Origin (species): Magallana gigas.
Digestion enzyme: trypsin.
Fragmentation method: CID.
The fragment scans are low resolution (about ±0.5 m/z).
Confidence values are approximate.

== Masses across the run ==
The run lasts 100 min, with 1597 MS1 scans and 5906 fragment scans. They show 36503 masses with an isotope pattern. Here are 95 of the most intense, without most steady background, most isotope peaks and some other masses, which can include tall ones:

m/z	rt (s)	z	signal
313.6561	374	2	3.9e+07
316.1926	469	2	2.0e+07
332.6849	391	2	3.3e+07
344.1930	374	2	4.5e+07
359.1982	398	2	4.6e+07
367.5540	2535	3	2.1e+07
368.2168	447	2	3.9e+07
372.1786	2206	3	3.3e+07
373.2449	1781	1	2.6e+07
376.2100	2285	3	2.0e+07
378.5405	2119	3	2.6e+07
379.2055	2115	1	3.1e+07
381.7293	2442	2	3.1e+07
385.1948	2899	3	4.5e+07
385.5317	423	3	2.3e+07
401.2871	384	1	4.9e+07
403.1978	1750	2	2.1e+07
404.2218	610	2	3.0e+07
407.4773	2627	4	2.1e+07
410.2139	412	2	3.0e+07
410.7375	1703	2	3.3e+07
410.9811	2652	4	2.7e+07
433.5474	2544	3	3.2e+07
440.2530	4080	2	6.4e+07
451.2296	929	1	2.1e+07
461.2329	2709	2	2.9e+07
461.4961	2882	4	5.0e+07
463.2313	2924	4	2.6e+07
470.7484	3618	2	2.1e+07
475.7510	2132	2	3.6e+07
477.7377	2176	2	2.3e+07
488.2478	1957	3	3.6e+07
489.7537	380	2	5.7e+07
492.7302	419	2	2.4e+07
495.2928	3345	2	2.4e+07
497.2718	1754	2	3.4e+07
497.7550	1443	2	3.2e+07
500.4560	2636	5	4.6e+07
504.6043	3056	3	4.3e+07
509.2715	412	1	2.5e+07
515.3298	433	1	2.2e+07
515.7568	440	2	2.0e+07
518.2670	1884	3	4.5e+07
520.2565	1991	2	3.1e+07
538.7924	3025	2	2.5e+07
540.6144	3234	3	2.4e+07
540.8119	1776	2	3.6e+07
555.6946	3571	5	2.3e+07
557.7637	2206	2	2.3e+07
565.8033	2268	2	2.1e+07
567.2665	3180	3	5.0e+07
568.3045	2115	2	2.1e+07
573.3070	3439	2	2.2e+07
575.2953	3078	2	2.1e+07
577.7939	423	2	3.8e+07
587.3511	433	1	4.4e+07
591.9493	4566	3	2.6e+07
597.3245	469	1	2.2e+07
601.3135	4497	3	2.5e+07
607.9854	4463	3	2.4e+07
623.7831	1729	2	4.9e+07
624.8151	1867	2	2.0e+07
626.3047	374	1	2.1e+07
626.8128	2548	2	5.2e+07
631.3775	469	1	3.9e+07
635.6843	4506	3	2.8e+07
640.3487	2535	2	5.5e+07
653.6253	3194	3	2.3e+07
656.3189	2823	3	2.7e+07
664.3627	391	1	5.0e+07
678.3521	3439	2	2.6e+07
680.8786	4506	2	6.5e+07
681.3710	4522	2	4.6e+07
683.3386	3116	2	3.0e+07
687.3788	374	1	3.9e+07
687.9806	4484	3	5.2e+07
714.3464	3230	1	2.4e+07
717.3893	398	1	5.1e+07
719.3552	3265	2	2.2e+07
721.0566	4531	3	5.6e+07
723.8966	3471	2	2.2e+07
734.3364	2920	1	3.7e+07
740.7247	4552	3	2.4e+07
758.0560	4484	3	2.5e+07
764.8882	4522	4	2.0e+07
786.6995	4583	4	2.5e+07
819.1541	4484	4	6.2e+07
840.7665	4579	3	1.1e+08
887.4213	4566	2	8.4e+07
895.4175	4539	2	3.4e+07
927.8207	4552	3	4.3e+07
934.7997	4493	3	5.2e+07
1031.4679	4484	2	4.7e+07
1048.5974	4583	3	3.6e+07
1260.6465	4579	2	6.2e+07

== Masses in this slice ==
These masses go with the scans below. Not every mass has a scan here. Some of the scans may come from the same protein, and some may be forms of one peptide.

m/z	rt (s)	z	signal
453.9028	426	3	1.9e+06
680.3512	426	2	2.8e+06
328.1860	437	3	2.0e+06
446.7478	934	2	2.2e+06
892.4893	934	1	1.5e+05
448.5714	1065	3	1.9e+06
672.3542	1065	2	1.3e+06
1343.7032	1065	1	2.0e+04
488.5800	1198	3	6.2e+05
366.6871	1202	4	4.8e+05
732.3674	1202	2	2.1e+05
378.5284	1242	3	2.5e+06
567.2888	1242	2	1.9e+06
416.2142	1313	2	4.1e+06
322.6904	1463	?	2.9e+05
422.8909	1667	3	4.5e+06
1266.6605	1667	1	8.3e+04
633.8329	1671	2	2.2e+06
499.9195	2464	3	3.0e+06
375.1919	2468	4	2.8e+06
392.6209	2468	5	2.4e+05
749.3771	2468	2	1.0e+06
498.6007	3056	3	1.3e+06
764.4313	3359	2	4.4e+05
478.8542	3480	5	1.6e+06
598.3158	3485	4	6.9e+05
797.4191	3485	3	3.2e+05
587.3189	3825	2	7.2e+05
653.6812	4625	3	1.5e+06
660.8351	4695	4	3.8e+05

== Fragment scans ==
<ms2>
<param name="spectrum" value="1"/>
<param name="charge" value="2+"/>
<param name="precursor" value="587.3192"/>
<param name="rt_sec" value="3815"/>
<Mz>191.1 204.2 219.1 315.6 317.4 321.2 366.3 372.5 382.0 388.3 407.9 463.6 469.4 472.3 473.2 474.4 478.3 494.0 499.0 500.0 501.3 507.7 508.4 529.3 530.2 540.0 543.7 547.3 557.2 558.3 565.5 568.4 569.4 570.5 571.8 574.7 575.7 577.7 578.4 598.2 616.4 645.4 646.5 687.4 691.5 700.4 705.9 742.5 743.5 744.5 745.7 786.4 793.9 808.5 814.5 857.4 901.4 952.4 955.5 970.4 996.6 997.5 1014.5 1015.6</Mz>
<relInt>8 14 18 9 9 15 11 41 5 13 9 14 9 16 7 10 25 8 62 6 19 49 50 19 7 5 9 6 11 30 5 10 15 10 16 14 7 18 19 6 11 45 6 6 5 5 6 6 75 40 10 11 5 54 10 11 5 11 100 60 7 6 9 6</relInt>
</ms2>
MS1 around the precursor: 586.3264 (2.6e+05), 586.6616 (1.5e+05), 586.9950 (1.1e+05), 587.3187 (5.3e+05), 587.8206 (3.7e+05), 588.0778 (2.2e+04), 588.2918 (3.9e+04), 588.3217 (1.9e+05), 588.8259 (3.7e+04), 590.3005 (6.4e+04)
Possible identities: {"FAFYSGIAIGK": "99%"}
Protein: Microsomal glutathione S-transferase 1 (A0A8W8LAE1, Magallana gigas)
Ions assigned: 955.5 is y9, 970.4 is b9, 808.5 is y8, 645.4 is y7, 558.3 is y6, 478.3 is y9(2+), 529.3 is b4, 578.4 is precursor-18(2+), 501.3 is y5, 219.1 is b2, 204.2 is y2, 388.3 is y4, 857.4 is b8, 616.4 is b5, 786.4 is b7, 366.3 is b3, 317.4 is y3, 191.1 is a2, 530.2 is b4 isotope, 598.2 is b5-18, 646.5 is y7 isotope

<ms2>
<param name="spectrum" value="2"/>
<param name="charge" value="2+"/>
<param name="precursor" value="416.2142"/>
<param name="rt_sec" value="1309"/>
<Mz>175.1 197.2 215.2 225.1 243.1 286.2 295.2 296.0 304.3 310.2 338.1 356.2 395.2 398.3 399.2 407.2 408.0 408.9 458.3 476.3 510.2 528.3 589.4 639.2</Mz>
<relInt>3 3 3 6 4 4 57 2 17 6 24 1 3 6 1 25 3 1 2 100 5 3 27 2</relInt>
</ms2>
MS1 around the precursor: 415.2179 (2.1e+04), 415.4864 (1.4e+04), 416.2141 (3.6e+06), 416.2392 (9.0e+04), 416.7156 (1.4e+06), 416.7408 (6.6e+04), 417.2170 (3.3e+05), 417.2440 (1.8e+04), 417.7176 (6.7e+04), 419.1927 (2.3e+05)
Possible identities: {"EIIGDER": "50%", "EILGDER": "50%"}
The sequence fits with Ile and with Leu.
Protein: Microsomal glutathione S-transferase 1 (A0A8W8LAE1, Magallana gigas)
Ions assigned (first sequence): 476.3 is y4, 295.2 is y5(2+), 589.4 is y5, 407.2 is precursor-18(2+), 304.3 is y2, 225.1 is b2-18, 510.2 is b5-18, 243.1 is b2, 395.2 is b4-18, 215.2 is a2, 175.1 is y1, 528.3 is b5, 458.3 is y4-18

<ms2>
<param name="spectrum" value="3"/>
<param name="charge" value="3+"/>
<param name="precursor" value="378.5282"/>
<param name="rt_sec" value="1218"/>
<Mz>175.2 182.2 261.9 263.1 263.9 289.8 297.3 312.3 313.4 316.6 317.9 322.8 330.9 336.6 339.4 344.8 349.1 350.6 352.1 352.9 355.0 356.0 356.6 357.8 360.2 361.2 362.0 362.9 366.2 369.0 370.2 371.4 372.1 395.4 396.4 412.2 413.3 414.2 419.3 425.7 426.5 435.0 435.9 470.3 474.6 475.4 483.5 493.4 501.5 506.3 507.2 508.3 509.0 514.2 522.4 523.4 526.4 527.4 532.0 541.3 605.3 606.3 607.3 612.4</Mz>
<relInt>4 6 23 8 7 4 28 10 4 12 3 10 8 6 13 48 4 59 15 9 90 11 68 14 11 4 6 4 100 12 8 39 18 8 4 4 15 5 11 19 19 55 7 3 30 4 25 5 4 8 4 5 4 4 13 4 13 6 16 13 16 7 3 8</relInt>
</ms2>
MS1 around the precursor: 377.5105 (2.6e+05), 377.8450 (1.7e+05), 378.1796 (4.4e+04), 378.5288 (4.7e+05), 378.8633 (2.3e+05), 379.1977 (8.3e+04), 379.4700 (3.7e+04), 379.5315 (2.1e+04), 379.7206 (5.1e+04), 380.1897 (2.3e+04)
Possible identities: {"APQDEAPIHR": "99%"}
Protein: Small ribosomal subunit protein uS10 (rps20, Q70MN4, Magallana gigas)
Ions assigned: 355.0 is y9(3+) or b7(2+), 297.3 is b3 or y5(2+), 483.5 is y8(2+), 532.0 is y9(2+), 522.4 is y4, 541.3 is b5, 419.3 is y7(2+), 312.3 is y2, 612.4 is b6, 362.0 is y6(2+), 175.2 is y1

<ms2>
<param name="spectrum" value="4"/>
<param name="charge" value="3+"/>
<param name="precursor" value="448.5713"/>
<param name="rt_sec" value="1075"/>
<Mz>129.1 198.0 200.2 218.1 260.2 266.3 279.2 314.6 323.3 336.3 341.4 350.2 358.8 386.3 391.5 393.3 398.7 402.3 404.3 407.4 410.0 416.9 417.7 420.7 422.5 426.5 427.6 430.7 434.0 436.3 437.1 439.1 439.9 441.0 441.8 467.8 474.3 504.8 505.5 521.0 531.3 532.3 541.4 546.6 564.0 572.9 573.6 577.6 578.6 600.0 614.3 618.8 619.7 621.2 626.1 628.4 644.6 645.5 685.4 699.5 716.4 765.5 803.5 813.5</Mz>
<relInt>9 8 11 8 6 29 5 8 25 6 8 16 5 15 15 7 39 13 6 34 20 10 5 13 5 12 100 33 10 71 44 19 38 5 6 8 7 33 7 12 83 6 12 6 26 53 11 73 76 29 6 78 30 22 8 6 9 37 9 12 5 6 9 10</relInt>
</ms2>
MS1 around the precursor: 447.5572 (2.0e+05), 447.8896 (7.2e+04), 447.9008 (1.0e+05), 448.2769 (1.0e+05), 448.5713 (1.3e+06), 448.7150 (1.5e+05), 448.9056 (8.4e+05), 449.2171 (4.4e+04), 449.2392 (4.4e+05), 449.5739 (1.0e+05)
Possible identities: {"AKPIMSANPSEAK": "99%"}
Protein: NADH dehydrogenase [ubiquinone] 1 alpha subcomplex subunit 6 (A0A8W8IPF4, Magallana gigas)
Ions assigned: 531.3 is y5, 572.9 is y11(2+), 645.5 is y6, 407.4 is b8(2+), 266.3 is y5(2+), 564.0 is b11(2+) or y11-18(2+), 323.3 is y6(2+), 402.3 is y8(2+), 541.4 is b5, 699.5 is b7, 200.2 is b2, 813.5 is b8, 803.5 is y8, 129.1 is y1-18, 467.8 is y9(2+), 218.1 is y2, 341.4 is b7-18(2+), 532.3 is y5 isotope, 279.2 is b3-18, 716.4 is y7, 358.8 is y7(2+)

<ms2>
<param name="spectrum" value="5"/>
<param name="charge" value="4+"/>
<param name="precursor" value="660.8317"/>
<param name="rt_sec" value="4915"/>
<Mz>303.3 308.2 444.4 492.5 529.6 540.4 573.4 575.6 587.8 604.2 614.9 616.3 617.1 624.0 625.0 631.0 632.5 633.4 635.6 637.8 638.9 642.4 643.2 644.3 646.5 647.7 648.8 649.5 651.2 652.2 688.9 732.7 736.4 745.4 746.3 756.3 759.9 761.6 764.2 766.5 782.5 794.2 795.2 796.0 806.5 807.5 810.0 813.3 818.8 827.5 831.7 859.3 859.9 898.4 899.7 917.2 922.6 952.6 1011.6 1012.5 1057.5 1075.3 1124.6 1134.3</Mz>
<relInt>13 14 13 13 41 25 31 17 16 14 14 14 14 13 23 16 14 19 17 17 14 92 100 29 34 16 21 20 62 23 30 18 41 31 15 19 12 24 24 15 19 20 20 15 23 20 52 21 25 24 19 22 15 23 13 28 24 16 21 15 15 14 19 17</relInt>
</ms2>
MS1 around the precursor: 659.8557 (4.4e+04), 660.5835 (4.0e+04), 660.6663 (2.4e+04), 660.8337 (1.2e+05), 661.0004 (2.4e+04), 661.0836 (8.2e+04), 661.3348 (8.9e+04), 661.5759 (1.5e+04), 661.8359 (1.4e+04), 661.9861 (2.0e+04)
Possible identities: not identified

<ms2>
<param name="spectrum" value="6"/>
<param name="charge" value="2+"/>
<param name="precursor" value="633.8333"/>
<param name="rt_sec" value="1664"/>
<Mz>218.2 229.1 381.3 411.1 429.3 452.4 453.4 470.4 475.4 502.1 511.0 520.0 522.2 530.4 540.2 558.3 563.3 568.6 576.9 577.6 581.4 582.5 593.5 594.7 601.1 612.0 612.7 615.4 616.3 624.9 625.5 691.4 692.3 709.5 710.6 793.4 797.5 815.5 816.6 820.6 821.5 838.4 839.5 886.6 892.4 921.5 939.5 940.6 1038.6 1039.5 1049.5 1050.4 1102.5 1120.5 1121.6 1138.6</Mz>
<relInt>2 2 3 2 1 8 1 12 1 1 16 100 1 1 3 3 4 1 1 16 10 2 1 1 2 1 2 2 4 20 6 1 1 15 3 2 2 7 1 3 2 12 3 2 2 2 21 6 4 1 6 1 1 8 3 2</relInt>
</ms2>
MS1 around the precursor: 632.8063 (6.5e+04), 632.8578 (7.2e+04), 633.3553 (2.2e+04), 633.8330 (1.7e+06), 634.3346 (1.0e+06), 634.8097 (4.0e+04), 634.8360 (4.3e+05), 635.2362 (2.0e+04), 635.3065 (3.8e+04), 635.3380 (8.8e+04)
Possible identities: {"LDVTEKEAYAK": "99%"}
Protein: NADH dehydrogenase [ubiquinone] 1 alpha subcomplex subunit 6 (A0A8W8IPF4, Magallana gigas)
Ions assigned: 520.0 is y9(2+), 939.5 is y8, 624.9 is precursor-18(2+), 511.0 is y9-18(2+), 577.6 is y10(2+), 709.5 is y6, 470.4 is y8(2+), 838.4 is y7, 581.4 is y5, 452.4 is y4, 1120.5 is b10, 815.5 is b7, 1049.5 is b9, 940.6 is y8 isotope, 1038.6 is y9, 563.3 is y5-18, 381.3 is y3, 839.5 is y7 isotope, 820.6 is y7-18, 710.6 is y6 isotope, 1121.6 is b10 isotope, 540.2 is b5-18, 558.3 is b5, 886.6 is b8, 582.5 is y5 isotope, 218.2 is y2, 816.6 is b7 isotope, 453.4 is y4 isotope, 1050.4 is b9 isotope, 1039.5 is y9 isotope

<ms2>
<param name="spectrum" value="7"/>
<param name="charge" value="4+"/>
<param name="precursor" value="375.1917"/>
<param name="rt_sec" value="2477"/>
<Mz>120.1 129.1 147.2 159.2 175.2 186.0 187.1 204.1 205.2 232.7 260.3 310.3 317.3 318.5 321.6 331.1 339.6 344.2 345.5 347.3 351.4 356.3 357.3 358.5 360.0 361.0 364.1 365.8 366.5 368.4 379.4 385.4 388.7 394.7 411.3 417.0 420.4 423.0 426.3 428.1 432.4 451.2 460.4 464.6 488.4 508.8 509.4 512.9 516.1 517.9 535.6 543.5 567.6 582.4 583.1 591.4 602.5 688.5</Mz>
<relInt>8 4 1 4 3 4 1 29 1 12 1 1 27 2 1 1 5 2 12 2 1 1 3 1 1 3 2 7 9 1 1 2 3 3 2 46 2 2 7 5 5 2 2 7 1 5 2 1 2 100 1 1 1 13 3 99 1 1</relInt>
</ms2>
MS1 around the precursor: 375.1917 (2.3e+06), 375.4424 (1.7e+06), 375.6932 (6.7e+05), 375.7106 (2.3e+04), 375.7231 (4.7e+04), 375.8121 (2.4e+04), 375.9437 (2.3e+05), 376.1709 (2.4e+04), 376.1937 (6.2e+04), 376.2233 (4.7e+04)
Possible identities: {"DTHNPRPTDFLGK": "99%"}
Protein: NADH dehydrogenase [ubiquinone] 1 alpha subcomplex subunit 6 (A0A8W8IPF4, Magallana gigas)
Ions assigned: 517.9 is b9(2+), 591.4 is b10(2+), 204.1 is y2, 317.3 is y3, 582.4 is b10-18(2+), 345.5 is b9(3+), 232.7 is y4(2+), 120.1 is imm(F), 159.2 is y3(2+), 460.4 is b8(2+)

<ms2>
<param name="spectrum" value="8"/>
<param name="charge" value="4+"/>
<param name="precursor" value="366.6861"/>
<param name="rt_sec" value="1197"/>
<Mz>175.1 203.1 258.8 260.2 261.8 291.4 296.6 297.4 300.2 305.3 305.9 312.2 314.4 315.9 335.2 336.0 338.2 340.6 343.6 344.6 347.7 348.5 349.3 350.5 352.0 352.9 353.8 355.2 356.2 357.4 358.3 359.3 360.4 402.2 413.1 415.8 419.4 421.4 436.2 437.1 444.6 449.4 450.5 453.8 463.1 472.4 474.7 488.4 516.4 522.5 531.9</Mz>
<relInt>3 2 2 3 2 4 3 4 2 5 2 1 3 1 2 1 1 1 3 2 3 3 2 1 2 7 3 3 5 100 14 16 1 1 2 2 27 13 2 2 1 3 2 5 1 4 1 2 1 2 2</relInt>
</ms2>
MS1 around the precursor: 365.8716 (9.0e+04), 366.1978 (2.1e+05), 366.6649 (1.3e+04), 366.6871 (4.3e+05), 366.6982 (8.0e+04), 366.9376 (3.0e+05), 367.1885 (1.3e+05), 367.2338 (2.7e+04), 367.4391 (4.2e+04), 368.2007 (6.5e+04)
Possible identities: {"DSKAPQDEAPIHR": "95%"}
Protein: Small ribosomal subunit protein uS10 (rps20, Q70MN4, Magallana gigas)
Ions assigned: 419.4 is y7(2+), 421.4 is y11(3+), 436.2 is b8(2+)

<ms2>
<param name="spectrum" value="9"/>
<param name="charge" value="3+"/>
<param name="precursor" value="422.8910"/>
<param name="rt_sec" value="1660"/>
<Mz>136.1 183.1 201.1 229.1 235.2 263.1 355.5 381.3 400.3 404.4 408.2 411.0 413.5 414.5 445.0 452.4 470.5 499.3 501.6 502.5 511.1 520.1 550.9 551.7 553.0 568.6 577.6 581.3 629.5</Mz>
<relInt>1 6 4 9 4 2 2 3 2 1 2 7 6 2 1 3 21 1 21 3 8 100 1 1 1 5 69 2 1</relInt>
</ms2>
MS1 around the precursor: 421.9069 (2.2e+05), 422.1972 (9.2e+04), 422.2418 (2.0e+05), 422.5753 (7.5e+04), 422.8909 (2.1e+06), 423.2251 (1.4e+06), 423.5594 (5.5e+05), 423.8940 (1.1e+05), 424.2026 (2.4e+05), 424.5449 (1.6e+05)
The same neutral mass as scan 6, at another charge and at about the same time. Shared peaks include scan 6's y3, y4, y8(2+), y9(2+) and y10(2+).
Possible identities: {"LDVTEKEAYAK": "99%"}
Protein: NADH dehydrogenase [ubiquinone] 1 alpha subcomplex subunit 6 (A0A8W8IPF4, Magallana gigas)
Ions assigned: 520.1 is y9(2+), 577.6 is y10(2+), 470.5 is y8(2+), 229.1 is b2, 511.1 is y9-18(2+), 568.6 is y10-18(2+), 452.4 is y4, 381.3 is y3, 355.5 is y6(2+)

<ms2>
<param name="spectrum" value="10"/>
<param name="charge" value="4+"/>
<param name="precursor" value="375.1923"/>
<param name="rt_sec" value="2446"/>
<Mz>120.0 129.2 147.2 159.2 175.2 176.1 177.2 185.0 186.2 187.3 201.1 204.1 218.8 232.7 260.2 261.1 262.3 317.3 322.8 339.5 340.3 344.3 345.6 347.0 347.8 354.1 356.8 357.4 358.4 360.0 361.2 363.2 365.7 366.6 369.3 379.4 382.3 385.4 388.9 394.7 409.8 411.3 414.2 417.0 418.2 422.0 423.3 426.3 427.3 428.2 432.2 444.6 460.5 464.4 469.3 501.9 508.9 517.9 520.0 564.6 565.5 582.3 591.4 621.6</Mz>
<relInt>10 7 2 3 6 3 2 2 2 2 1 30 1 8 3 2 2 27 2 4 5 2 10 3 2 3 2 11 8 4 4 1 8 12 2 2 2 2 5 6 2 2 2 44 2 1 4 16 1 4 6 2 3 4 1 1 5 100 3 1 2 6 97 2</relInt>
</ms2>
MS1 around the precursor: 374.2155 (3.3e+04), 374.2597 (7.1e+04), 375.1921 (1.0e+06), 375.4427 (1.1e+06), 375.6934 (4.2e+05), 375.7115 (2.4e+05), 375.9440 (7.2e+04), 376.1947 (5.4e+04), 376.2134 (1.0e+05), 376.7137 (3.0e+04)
Same precursor as scan 7. Shared peaks include scan 7's b9(2+), b9(3+), b10(2+), y2 and y3.
Possible identities: {"DTHNPRPTDFLGK": "99%"}
Protein: NADH dehydrogenase [ubiquinone] 1 alpha subcomplex subunit 6 (A0A8W8IPF4, Magallana gigas)
Ions assigned: 517.9 is b9(2+), 591.4 is b10(2+), 204.1 is y2, 317.3 is y3, 345.6 is b9(3+), 120.0 is imm(F), 464.4 is y4, 354.1 is b3, 147.2 is y1

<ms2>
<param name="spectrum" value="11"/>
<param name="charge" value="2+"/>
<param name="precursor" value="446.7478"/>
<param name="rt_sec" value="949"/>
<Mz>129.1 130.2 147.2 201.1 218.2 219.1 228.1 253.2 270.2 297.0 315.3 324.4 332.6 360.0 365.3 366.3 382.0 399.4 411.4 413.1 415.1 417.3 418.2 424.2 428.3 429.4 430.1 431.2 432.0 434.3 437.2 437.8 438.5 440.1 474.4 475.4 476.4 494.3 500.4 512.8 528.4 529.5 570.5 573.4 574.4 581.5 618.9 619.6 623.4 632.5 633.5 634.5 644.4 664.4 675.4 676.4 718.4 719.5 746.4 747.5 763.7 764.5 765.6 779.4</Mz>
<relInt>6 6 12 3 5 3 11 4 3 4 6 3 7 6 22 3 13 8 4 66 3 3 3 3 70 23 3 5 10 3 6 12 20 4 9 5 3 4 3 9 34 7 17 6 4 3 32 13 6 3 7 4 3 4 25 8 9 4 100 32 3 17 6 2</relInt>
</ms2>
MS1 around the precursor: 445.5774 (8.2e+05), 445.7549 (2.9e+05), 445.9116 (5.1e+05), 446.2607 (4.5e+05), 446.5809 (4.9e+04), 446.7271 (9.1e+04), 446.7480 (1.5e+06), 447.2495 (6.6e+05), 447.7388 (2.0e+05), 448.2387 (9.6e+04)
Possible identities: {"LREEFAK": "95%"}
Protein: NADH dehydrogenase [ubiquinone] 1 alpha subcomplex subunit 6 (A0A8W8IPF4, Magallana gigas)
Ions assigned: 746.4 is b6, 528.4 is b4, 747.5 is b6 isotope, 675.4 is b5, 365.3 is y3, 437.8 is precursor-18(2+), 147.2 is y1, 718.4 is a6, 399.4 is b3, 676.4 is b5 isotope, 529.5 is b4 isotope, 623.4 is y5, 218.2 is y2, 494.3 is y4, 253.2 is b2-17, 500.4 is a4, 366.3 is y3 isotope, 270.2 is b2, 779.4 is y6

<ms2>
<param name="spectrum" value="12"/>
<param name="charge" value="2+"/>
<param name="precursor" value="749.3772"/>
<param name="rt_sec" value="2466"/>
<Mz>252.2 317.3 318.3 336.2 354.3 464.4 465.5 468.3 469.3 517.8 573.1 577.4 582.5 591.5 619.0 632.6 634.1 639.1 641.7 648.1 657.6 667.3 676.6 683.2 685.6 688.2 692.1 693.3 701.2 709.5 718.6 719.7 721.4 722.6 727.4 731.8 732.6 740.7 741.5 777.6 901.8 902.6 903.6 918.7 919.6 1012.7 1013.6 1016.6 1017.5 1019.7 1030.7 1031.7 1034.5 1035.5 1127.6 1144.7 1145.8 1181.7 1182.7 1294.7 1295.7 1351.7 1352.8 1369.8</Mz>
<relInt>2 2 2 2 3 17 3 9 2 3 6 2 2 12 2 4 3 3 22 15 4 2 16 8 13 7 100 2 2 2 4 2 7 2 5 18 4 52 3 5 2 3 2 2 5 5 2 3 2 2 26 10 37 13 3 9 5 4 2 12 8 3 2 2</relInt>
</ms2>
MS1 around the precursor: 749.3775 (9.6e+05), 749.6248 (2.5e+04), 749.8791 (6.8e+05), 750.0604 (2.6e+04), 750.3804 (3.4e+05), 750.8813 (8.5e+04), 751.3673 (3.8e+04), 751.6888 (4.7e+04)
Same neutral mass as scan 10, at another charge and at about the same time. Recurring here: that scan's b3, b10(2+), y3 and y4.
Possible identities: {"DTHNPRPTDFLGK": "99%"}
Protein: NADH dehydrogenase [ubiquinone] 1 alpha subcomplex subunit 6 (A0A8W8IPF4, Magallana gigas)
Ions assigned: 692.1 is y12(2+), 740.7 is precursor-18(2+), 1034.5 is b9, 1030.7 is y9, 641.7 is y11(2+), 464.4 is y4, 676.6 is b12(2+), 648.1 is b11(2+), 1035.5 is b9 isotope, 1294.7 is b11, 591.5 is b10(2+), 1031.7 is y9 isotope, 1144.7 is y10, 468.3 is b4, 683.2 is y12-18(2+), 1295.7 is b11 isotope, 721.4 is b6, 573.1 is y10(2+), 1012.7 is y9-18, 1145.8 is y10 isotope, 919.6 is b8, 777.6 is y7, 1181.7 is b10, 465.5 is y4 isotope, 1351.7 is b12, 902.6 is b8-17, 354.3 is b3, 1016.6 is b9-18, 1127.6 is y10-17, 336.2 is b3-18, 722.6 is b6 isotope, 317.3 is y3, 1182.7 is b10 isotope, 1352.8 is b12 isotope, 903.6 is b8-17 isotope, 469.3 is b4 isotope

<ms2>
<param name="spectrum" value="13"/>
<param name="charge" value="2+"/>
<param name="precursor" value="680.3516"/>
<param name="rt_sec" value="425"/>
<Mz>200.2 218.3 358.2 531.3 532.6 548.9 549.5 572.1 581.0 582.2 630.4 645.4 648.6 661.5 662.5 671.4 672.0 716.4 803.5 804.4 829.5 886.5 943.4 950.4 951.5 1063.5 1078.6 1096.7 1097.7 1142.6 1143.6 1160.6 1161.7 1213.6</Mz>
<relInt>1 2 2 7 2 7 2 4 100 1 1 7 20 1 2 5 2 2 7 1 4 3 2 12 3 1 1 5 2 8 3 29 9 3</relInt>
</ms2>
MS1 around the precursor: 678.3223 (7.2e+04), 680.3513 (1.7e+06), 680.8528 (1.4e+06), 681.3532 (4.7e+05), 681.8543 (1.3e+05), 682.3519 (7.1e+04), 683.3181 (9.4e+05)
Relative to scan 4, this peptide measures about 16.00 Da heavier. The peaks in common include scan 4's y2, y5, y6, y7 and y8. Shifted by that mass, divided by the ion's charge: scan 4's b8 to 829.5, y11(2+) to 581.0.
Possible identities: {"AKPIM(ox)SANPSEAK": "99%"}
Protein: NADH dehydrogenase [ubiquinone] 1 alpha subcomplex subunit 6 (A0A8W8IPF4, Magallana gigas)
Ions assigned: 581.0 is y11(2+), 1160.6 is y11, 950.4 is y9, 1161.7 is y11 isotope, 1142.6 is b11, 803.5 is y8, 645.4 is y6, 531.3 is y5, 671.4 is precursor-18(2+), 829.5 is b8, 951.5 is y9 isotope, 1213.6 is b12, 716.4 is y7, 218.3 is y2, 804.4 is y8 isotope

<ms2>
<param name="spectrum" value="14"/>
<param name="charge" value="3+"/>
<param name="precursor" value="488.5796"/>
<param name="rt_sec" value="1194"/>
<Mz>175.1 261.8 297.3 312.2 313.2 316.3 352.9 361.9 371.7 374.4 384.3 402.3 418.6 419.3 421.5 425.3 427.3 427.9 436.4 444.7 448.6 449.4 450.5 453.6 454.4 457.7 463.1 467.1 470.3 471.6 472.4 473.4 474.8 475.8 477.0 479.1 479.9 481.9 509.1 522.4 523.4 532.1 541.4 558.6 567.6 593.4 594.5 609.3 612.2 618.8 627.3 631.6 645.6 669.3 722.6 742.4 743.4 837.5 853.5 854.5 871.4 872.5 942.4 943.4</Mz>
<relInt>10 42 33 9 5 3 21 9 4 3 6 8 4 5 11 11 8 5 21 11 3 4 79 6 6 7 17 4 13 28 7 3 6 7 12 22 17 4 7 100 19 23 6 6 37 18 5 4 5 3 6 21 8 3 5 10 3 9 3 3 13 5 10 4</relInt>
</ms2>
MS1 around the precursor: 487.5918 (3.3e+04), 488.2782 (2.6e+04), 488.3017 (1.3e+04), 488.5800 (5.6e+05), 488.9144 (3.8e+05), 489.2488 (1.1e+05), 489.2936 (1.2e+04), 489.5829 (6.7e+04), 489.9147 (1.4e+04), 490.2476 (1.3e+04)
The same neutral mass as scan 8, in a different charge state and at about the same time. The peaks in common include scan 8's b8(2+), y7(2+) and y11(3+).
Possible identities: {"DSKAPQDEAPIHR": "99%"}
Protein: Small ribosomal subunit protein uS10 (rps20, Q70MN4, Magallana gigas)
Ions assigned: 522.4 is y4, 450.5 is y12(3+), 261.8 is y4(2+), 567.6 is y10(2+), 297.3 is y5(2+), 471.6 is b9(2+), 532.1 is y9(2+), 352.9 is y6-18(2+), 631.6 is y11(2+), 436.4 is b8(2+), 523.4 is y4 isotope, 593.4 is y5, 871.4 is b8, 421.5 is y11(3+), 425.3 is y3, 175.1 is y1, 942.4 is b9, 742.4 is b7, 837.5 is y7, 312.2 is y2, 361.9 is y6(2+), 427.3 is b8-18(2+), 645.6 is b12(2+), 402.3 is b4, 627.3 is b6, 384.3 is b4-18, 872.5 is b8 isotope, 419.3 is y7(2+), 594.5 is y5 isotope, 722.6 is y6, 371.7 is b7(2+), 609.3 is b6-18, 943.4 is b9 isotope, 743.4 is b7 isotope

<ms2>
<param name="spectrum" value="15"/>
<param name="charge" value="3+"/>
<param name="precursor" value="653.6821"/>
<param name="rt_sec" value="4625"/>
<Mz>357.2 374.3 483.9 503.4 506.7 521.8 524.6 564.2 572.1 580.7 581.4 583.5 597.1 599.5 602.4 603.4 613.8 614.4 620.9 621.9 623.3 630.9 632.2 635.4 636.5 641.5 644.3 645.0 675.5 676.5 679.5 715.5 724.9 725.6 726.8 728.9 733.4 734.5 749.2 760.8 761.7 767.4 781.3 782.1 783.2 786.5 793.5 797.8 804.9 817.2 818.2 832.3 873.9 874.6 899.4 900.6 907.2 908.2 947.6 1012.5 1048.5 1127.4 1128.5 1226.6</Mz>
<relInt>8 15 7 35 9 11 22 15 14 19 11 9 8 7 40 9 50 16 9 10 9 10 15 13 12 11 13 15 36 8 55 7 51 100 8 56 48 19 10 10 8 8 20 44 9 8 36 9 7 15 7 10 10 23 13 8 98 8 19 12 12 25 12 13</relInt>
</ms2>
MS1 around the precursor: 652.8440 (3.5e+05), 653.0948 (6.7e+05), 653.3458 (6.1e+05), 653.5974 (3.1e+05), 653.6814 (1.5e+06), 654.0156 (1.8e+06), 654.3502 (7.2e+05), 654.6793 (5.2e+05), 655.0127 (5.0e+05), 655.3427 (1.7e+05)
Possible identities: {"NPAVFQELLDVMVEQVK": "99%"}
Protein: Adenine phosphoribosyltransferase (A0A8W8K3T8, Magallana gigas)
Ions assigned: 907.2 is b16(2+), 728.9 is b13(2+), 679.5 is b12(2+), 613.8 is b11(2+), 733.4 is y6, 602.4 is y5, 793.5 is b14(2+), 503.4 is y4, 874.6 is y15(2+), 947.6 is y8, 734.5 is y6 isotope, 374.3 is y3, 899.4 is b8, 1226.6 is b11, 1012.5 is b9, 603.4 is y5 isotope, 900.6 is b8 isotope, 786.5 is b7, 357.2 is y3-17, 715.5 is y6-18

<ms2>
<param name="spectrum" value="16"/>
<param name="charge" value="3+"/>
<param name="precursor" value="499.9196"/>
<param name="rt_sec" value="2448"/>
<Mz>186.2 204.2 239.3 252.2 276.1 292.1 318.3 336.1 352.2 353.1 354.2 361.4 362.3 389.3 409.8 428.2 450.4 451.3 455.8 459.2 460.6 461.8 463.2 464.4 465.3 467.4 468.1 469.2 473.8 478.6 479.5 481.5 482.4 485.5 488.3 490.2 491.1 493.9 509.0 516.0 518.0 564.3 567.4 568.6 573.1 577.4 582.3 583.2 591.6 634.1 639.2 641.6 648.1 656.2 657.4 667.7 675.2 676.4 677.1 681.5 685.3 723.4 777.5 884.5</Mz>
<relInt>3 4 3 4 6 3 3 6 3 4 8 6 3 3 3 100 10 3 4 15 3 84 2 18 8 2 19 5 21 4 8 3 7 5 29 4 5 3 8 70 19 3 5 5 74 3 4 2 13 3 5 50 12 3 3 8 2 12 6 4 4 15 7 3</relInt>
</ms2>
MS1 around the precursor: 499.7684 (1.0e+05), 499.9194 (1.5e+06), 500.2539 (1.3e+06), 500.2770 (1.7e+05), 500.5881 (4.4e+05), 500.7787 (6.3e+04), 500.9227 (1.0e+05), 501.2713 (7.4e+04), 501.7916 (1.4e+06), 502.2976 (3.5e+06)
The same neutral mass as scan 7, in a different charge state and at about the same time. The peaks in common include scan 7's b9(2+), b10(2+) and y2.
Possible identities: {"DTHNPRPTDFLGK": "99%"}
Protein: NADH dehydrogenase [ubiquinone] 1 alpha subcomplex subunit 6 (A0A8W8IPF4, Magallana gigas)
Ions assigned: 428.2 is y11(3+), 461.8 is y12(3+), 573.1 is y10(2+), 516.0 is y9(2+), 641.6 is y11(2+), 468.1 is b4, 518.0 is b9(2+), 464.4 is y4, 591.6 is b10(2+), 648.1 is b11(2+), 676.4 is b12(2+), 450.4 is b4-18, 354.2 is b3, 777.5 is y7, 469.2 is b4 isotope, 204.2 is y2, 451.3 is b4-18 isotope, 467.4 is y8(2+)

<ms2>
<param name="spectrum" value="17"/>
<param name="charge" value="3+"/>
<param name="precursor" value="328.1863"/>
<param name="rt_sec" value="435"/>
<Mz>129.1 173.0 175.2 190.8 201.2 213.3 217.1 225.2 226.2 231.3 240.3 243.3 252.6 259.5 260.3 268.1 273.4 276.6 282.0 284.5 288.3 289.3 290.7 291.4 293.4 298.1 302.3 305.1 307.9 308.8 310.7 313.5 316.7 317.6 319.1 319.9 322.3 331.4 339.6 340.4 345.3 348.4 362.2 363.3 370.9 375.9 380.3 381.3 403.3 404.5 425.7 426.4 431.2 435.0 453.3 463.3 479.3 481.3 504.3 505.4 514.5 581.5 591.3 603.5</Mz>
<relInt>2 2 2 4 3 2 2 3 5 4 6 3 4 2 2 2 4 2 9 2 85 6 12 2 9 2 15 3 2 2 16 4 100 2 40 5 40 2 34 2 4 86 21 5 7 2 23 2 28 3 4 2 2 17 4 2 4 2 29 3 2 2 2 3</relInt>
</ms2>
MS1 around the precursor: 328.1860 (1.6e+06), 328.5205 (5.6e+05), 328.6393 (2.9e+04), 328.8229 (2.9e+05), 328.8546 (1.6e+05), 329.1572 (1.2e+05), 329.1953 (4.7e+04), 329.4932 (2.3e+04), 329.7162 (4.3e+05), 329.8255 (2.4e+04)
Possible identities: {"NKHVTDLR": "99%"}
Protein: NADH dehydrogenase [ubiquinone] 1 alpha subcomplex subunit 6 (A0A8W8IPF4, Magallana gigas)
Ions assigned: 348.4 is b6(2+), 288.3 is y2, 322.3 is precursor-18(3+), 504.3 is y4, 403.3 is y3, 380.3 is b3, 435.0 is y7(2+), 302.3 is y5(2+), 290.7 is b5(2+), 282.0 is b5-18(2+), 293.4 is y5-18(2+), 479.3 is b4, 603.5 is y5, 243.3 is b2, 505.4 is y4 isotope, 404.5 is y3 isotope, 175.2 is y1, 381.3 is b3 isotope

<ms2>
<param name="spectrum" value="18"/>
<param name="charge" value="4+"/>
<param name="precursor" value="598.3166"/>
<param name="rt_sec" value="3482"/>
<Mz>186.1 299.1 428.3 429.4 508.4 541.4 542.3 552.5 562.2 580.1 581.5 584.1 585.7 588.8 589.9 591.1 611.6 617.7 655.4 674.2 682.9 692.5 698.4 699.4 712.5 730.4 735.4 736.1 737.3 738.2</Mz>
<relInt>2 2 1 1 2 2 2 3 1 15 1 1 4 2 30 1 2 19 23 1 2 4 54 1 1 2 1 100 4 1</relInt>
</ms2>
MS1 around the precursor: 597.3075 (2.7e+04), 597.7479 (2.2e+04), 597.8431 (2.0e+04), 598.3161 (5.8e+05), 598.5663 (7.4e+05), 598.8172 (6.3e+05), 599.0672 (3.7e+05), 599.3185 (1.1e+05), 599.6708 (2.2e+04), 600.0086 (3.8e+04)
Possible identities: {"GQLELINTVEHFNQKPHVMR": "90%"}
Protein: NADH dehydrogenase [ubiquinone] 1 alpha subcomplex subunit 6 (A0A8W8IPF4, Magallana gigas)
Ions assigned: 736.1 is y18(3+), 698.4 is y17(3+), 655.4 is y16(3+), 617.7 is y15(3+) or b11(2+), 580.1 is y14(3+), 186.1 is b2, 541.4 is b5

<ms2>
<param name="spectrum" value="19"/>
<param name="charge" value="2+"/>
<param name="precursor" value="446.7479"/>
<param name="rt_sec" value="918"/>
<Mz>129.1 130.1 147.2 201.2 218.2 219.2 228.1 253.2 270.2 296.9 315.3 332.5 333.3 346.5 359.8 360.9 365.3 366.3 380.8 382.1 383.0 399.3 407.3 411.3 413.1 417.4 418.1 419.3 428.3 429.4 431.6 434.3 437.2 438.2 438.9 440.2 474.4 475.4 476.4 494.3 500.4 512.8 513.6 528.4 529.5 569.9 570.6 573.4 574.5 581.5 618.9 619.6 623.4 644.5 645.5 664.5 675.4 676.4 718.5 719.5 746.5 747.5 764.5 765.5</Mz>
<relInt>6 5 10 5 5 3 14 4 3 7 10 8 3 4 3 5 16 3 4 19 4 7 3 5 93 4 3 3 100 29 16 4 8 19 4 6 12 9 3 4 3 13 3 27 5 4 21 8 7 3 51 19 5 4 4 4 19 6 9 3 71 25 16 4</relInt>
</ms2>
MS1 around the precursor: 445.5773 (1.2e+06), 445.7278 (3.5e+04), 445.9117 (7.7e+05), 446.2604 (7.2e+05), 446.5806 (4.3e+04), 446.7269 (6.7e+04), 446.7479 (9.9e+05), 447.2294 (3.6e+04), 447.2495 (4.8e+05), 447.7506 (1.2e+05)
Same precursor as scan 11. Recurring here: scan 11's b4, b5, b6, y1, y2, y3, y4 and y5.
Possible identities: {"LREEFAK": "85%", "another sequence or form": "15%"}
Protein: NADH dehydrogenase [ubiquinone] 1 alpha subcomplex subunit 6 (A0A8W8IPF4, Magallana gigas)
Ions assigned: 746.5 is b6, 528.4 is b4, 747.5 is b6 isotope, 675.4 is b5, 365.3 is y3, 147.2 is y1, 718.5 is a6, 399.3 is b3, 676.4 is b5 isotope, 529.5 is b4 isotope, 623.4 is y5, 218.2 is y2, 201.2 is y2-17, 494.3 is y4, 253.2 is b2-17, 366.3 is y3 isotope, 270.2 is b2

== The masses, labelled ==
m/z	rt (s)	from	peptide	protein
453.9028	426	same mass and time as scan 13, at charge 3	AKPIM(ox)SANPSEAK	NADH dehydrogenase [ubiquinone] 1 alpha subcomplex subunit 6 (A0A8W8IPF4)
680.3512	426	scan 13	AKPIM(ox)SANPSEAK	NADH dehydrogenase [ubiquinone] 1 alpha subcomplex subunit 6 (A0A8W8IPF4)
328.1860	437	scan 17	NKHVTDLR	NADH dehydrogenase [ubiquinone] 1 alpha subcomplex subunit 6 (A0A8W8IPF4)
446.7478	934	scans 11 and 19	LREEFAK	NADH dehydrogenase [ubiquinone] 1 alpha subcomplex subunit 6 (A0A8W8IPF4)
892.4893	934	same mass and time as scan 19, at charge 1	LREEFAK	NADH dehydrogenase [ubiquinone] 1 alpha subcomplex subunit 6 (A0A8W8IPF4)
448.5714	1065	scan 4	AKPIMSANPSEAK	NADH dehydrogenase [ubiquinone] 1 alpha subcomplex subunit 6 (A0A8W8IPF4)
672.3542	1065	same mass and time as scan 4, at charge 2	AKPIMSANPSEAK	NADH dehydrogenase [ubiquinone] 1 alpha subcomplex subunit 6 (A0A8W8IPF4)
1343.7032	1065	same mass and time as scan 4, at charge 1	AKPIMSANPSEAK	NADH dehydrogenase [ubiquinone] 1 alpha subcomplex subunit 6 (A0A8W8IPF4)
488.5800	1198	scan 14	DSKAPQDEAPIHR	rps20
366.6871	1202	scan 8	DSKAPQDEAPIHR	rps20
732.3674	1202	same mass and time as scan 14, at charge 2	DSKAPQDEAPIHR	rps20
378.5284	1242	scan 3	APQDEAPIHR	rps20
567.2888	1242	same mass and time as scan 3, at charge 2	APQDEAPIHR	rps20
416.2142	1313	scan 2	EIIGDER (I or L uncertain)	Microsomal glutathione S-transferase 1 (A0A8W8LAE1)
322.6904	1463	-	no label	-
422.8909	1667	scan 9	LDVTEKEAYAK	NADH dehydrogenase [ubiquinone] 1 alpha subcomplex subunit 6 (A0A8W8IPF4)
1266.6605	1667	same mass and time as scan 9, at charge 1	LDVTEKEAYAK	NADH dehydrogenase [ubiquinone] 1 alpha subcomplex subunit 6 (A0A8W8IPF4)
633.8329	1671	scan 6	LDVTEKEAYAK	NADH dehydrogenase [ubiquinone] 1 alpha subcomplex subunit 6 (A0A8W8IPF4)
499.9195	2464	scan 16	DTHNPRPTDFLGK	NADH dehydrogenase [ubiquinone] 1 alpha subcomplex subunit 6 (A0A8W8IPF4)
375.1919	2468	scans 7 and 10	DTHNPRPTDFLGK	NADH dehydrogenase [ubiquinone] 1 alpha subcomplex subunit 6 (A0A8W8IPF4)
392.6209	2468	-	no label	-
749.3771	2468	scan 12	DTHNPRPTDFLGK	NADH dehydrogenase [ubiquinone] 1 alpha subcomplex subunit 6 (A0A8W8IPF4)
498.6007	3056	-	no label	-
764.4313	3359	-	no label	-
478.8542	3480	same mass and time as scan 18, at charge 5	GQLELINTVEHFNQKPHVMR	NADH dehydrogenase [ubiquinone] 1 alpha subcomplex subunit 6 (A0A8W8IPF4)
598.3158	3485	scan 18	GQLELINTVEHFNQKPHVMR	NADH dehydrogenase [ubiquinone] 1 alpha subcomplex subunit 6 (A0A8W8IPF4)
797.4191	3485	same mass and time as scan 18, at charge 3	GQLELINTVEHFNQKPHVMR	NADH dehydrogenase [ubiquinone] 1 alpha subcomplex subunit 6 (A0A8W8IPF4)
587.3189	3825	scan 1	FAFYSGIAIGK	Microsomal glutathione S-transferase 1 (A0A8W8LAE1)
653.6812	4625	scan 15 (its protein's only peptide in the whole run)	NPAVFQELLDVMVEQVK	Adenine phosphoribosyltransferase (A0A8W8K3T8) (rests on one peptide)
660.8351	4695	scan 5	no label	-

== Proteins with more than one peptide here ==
- Scans 1 and 2: 2 peptides of Microsomal glutathione S-transferase 1 (A0A8W8LAE1, Magallana gigas). These scans cover residues 14-24 and 55-61 of its 147 residues.
- Scans 3, 8 and 14: 2 peptides of Small ribosomal subunit protein uS10 (rps20, Q70MN4, Magallana gigas). These scans cover residues 6-18 of its 118 residues.
- Scans 4, 6, 7, 9, 10, 11, 12, 13, 16, 17, 18 and 19: 6 peptides of NADH dehydrogenase [ubiquinone] 1 alpha subcomplex subunit 6 (A0A8W8IPF4, Magallana gigas). These scans cover residues 14-26, 49-74, 83-102 and 106-118 of its 125 residues.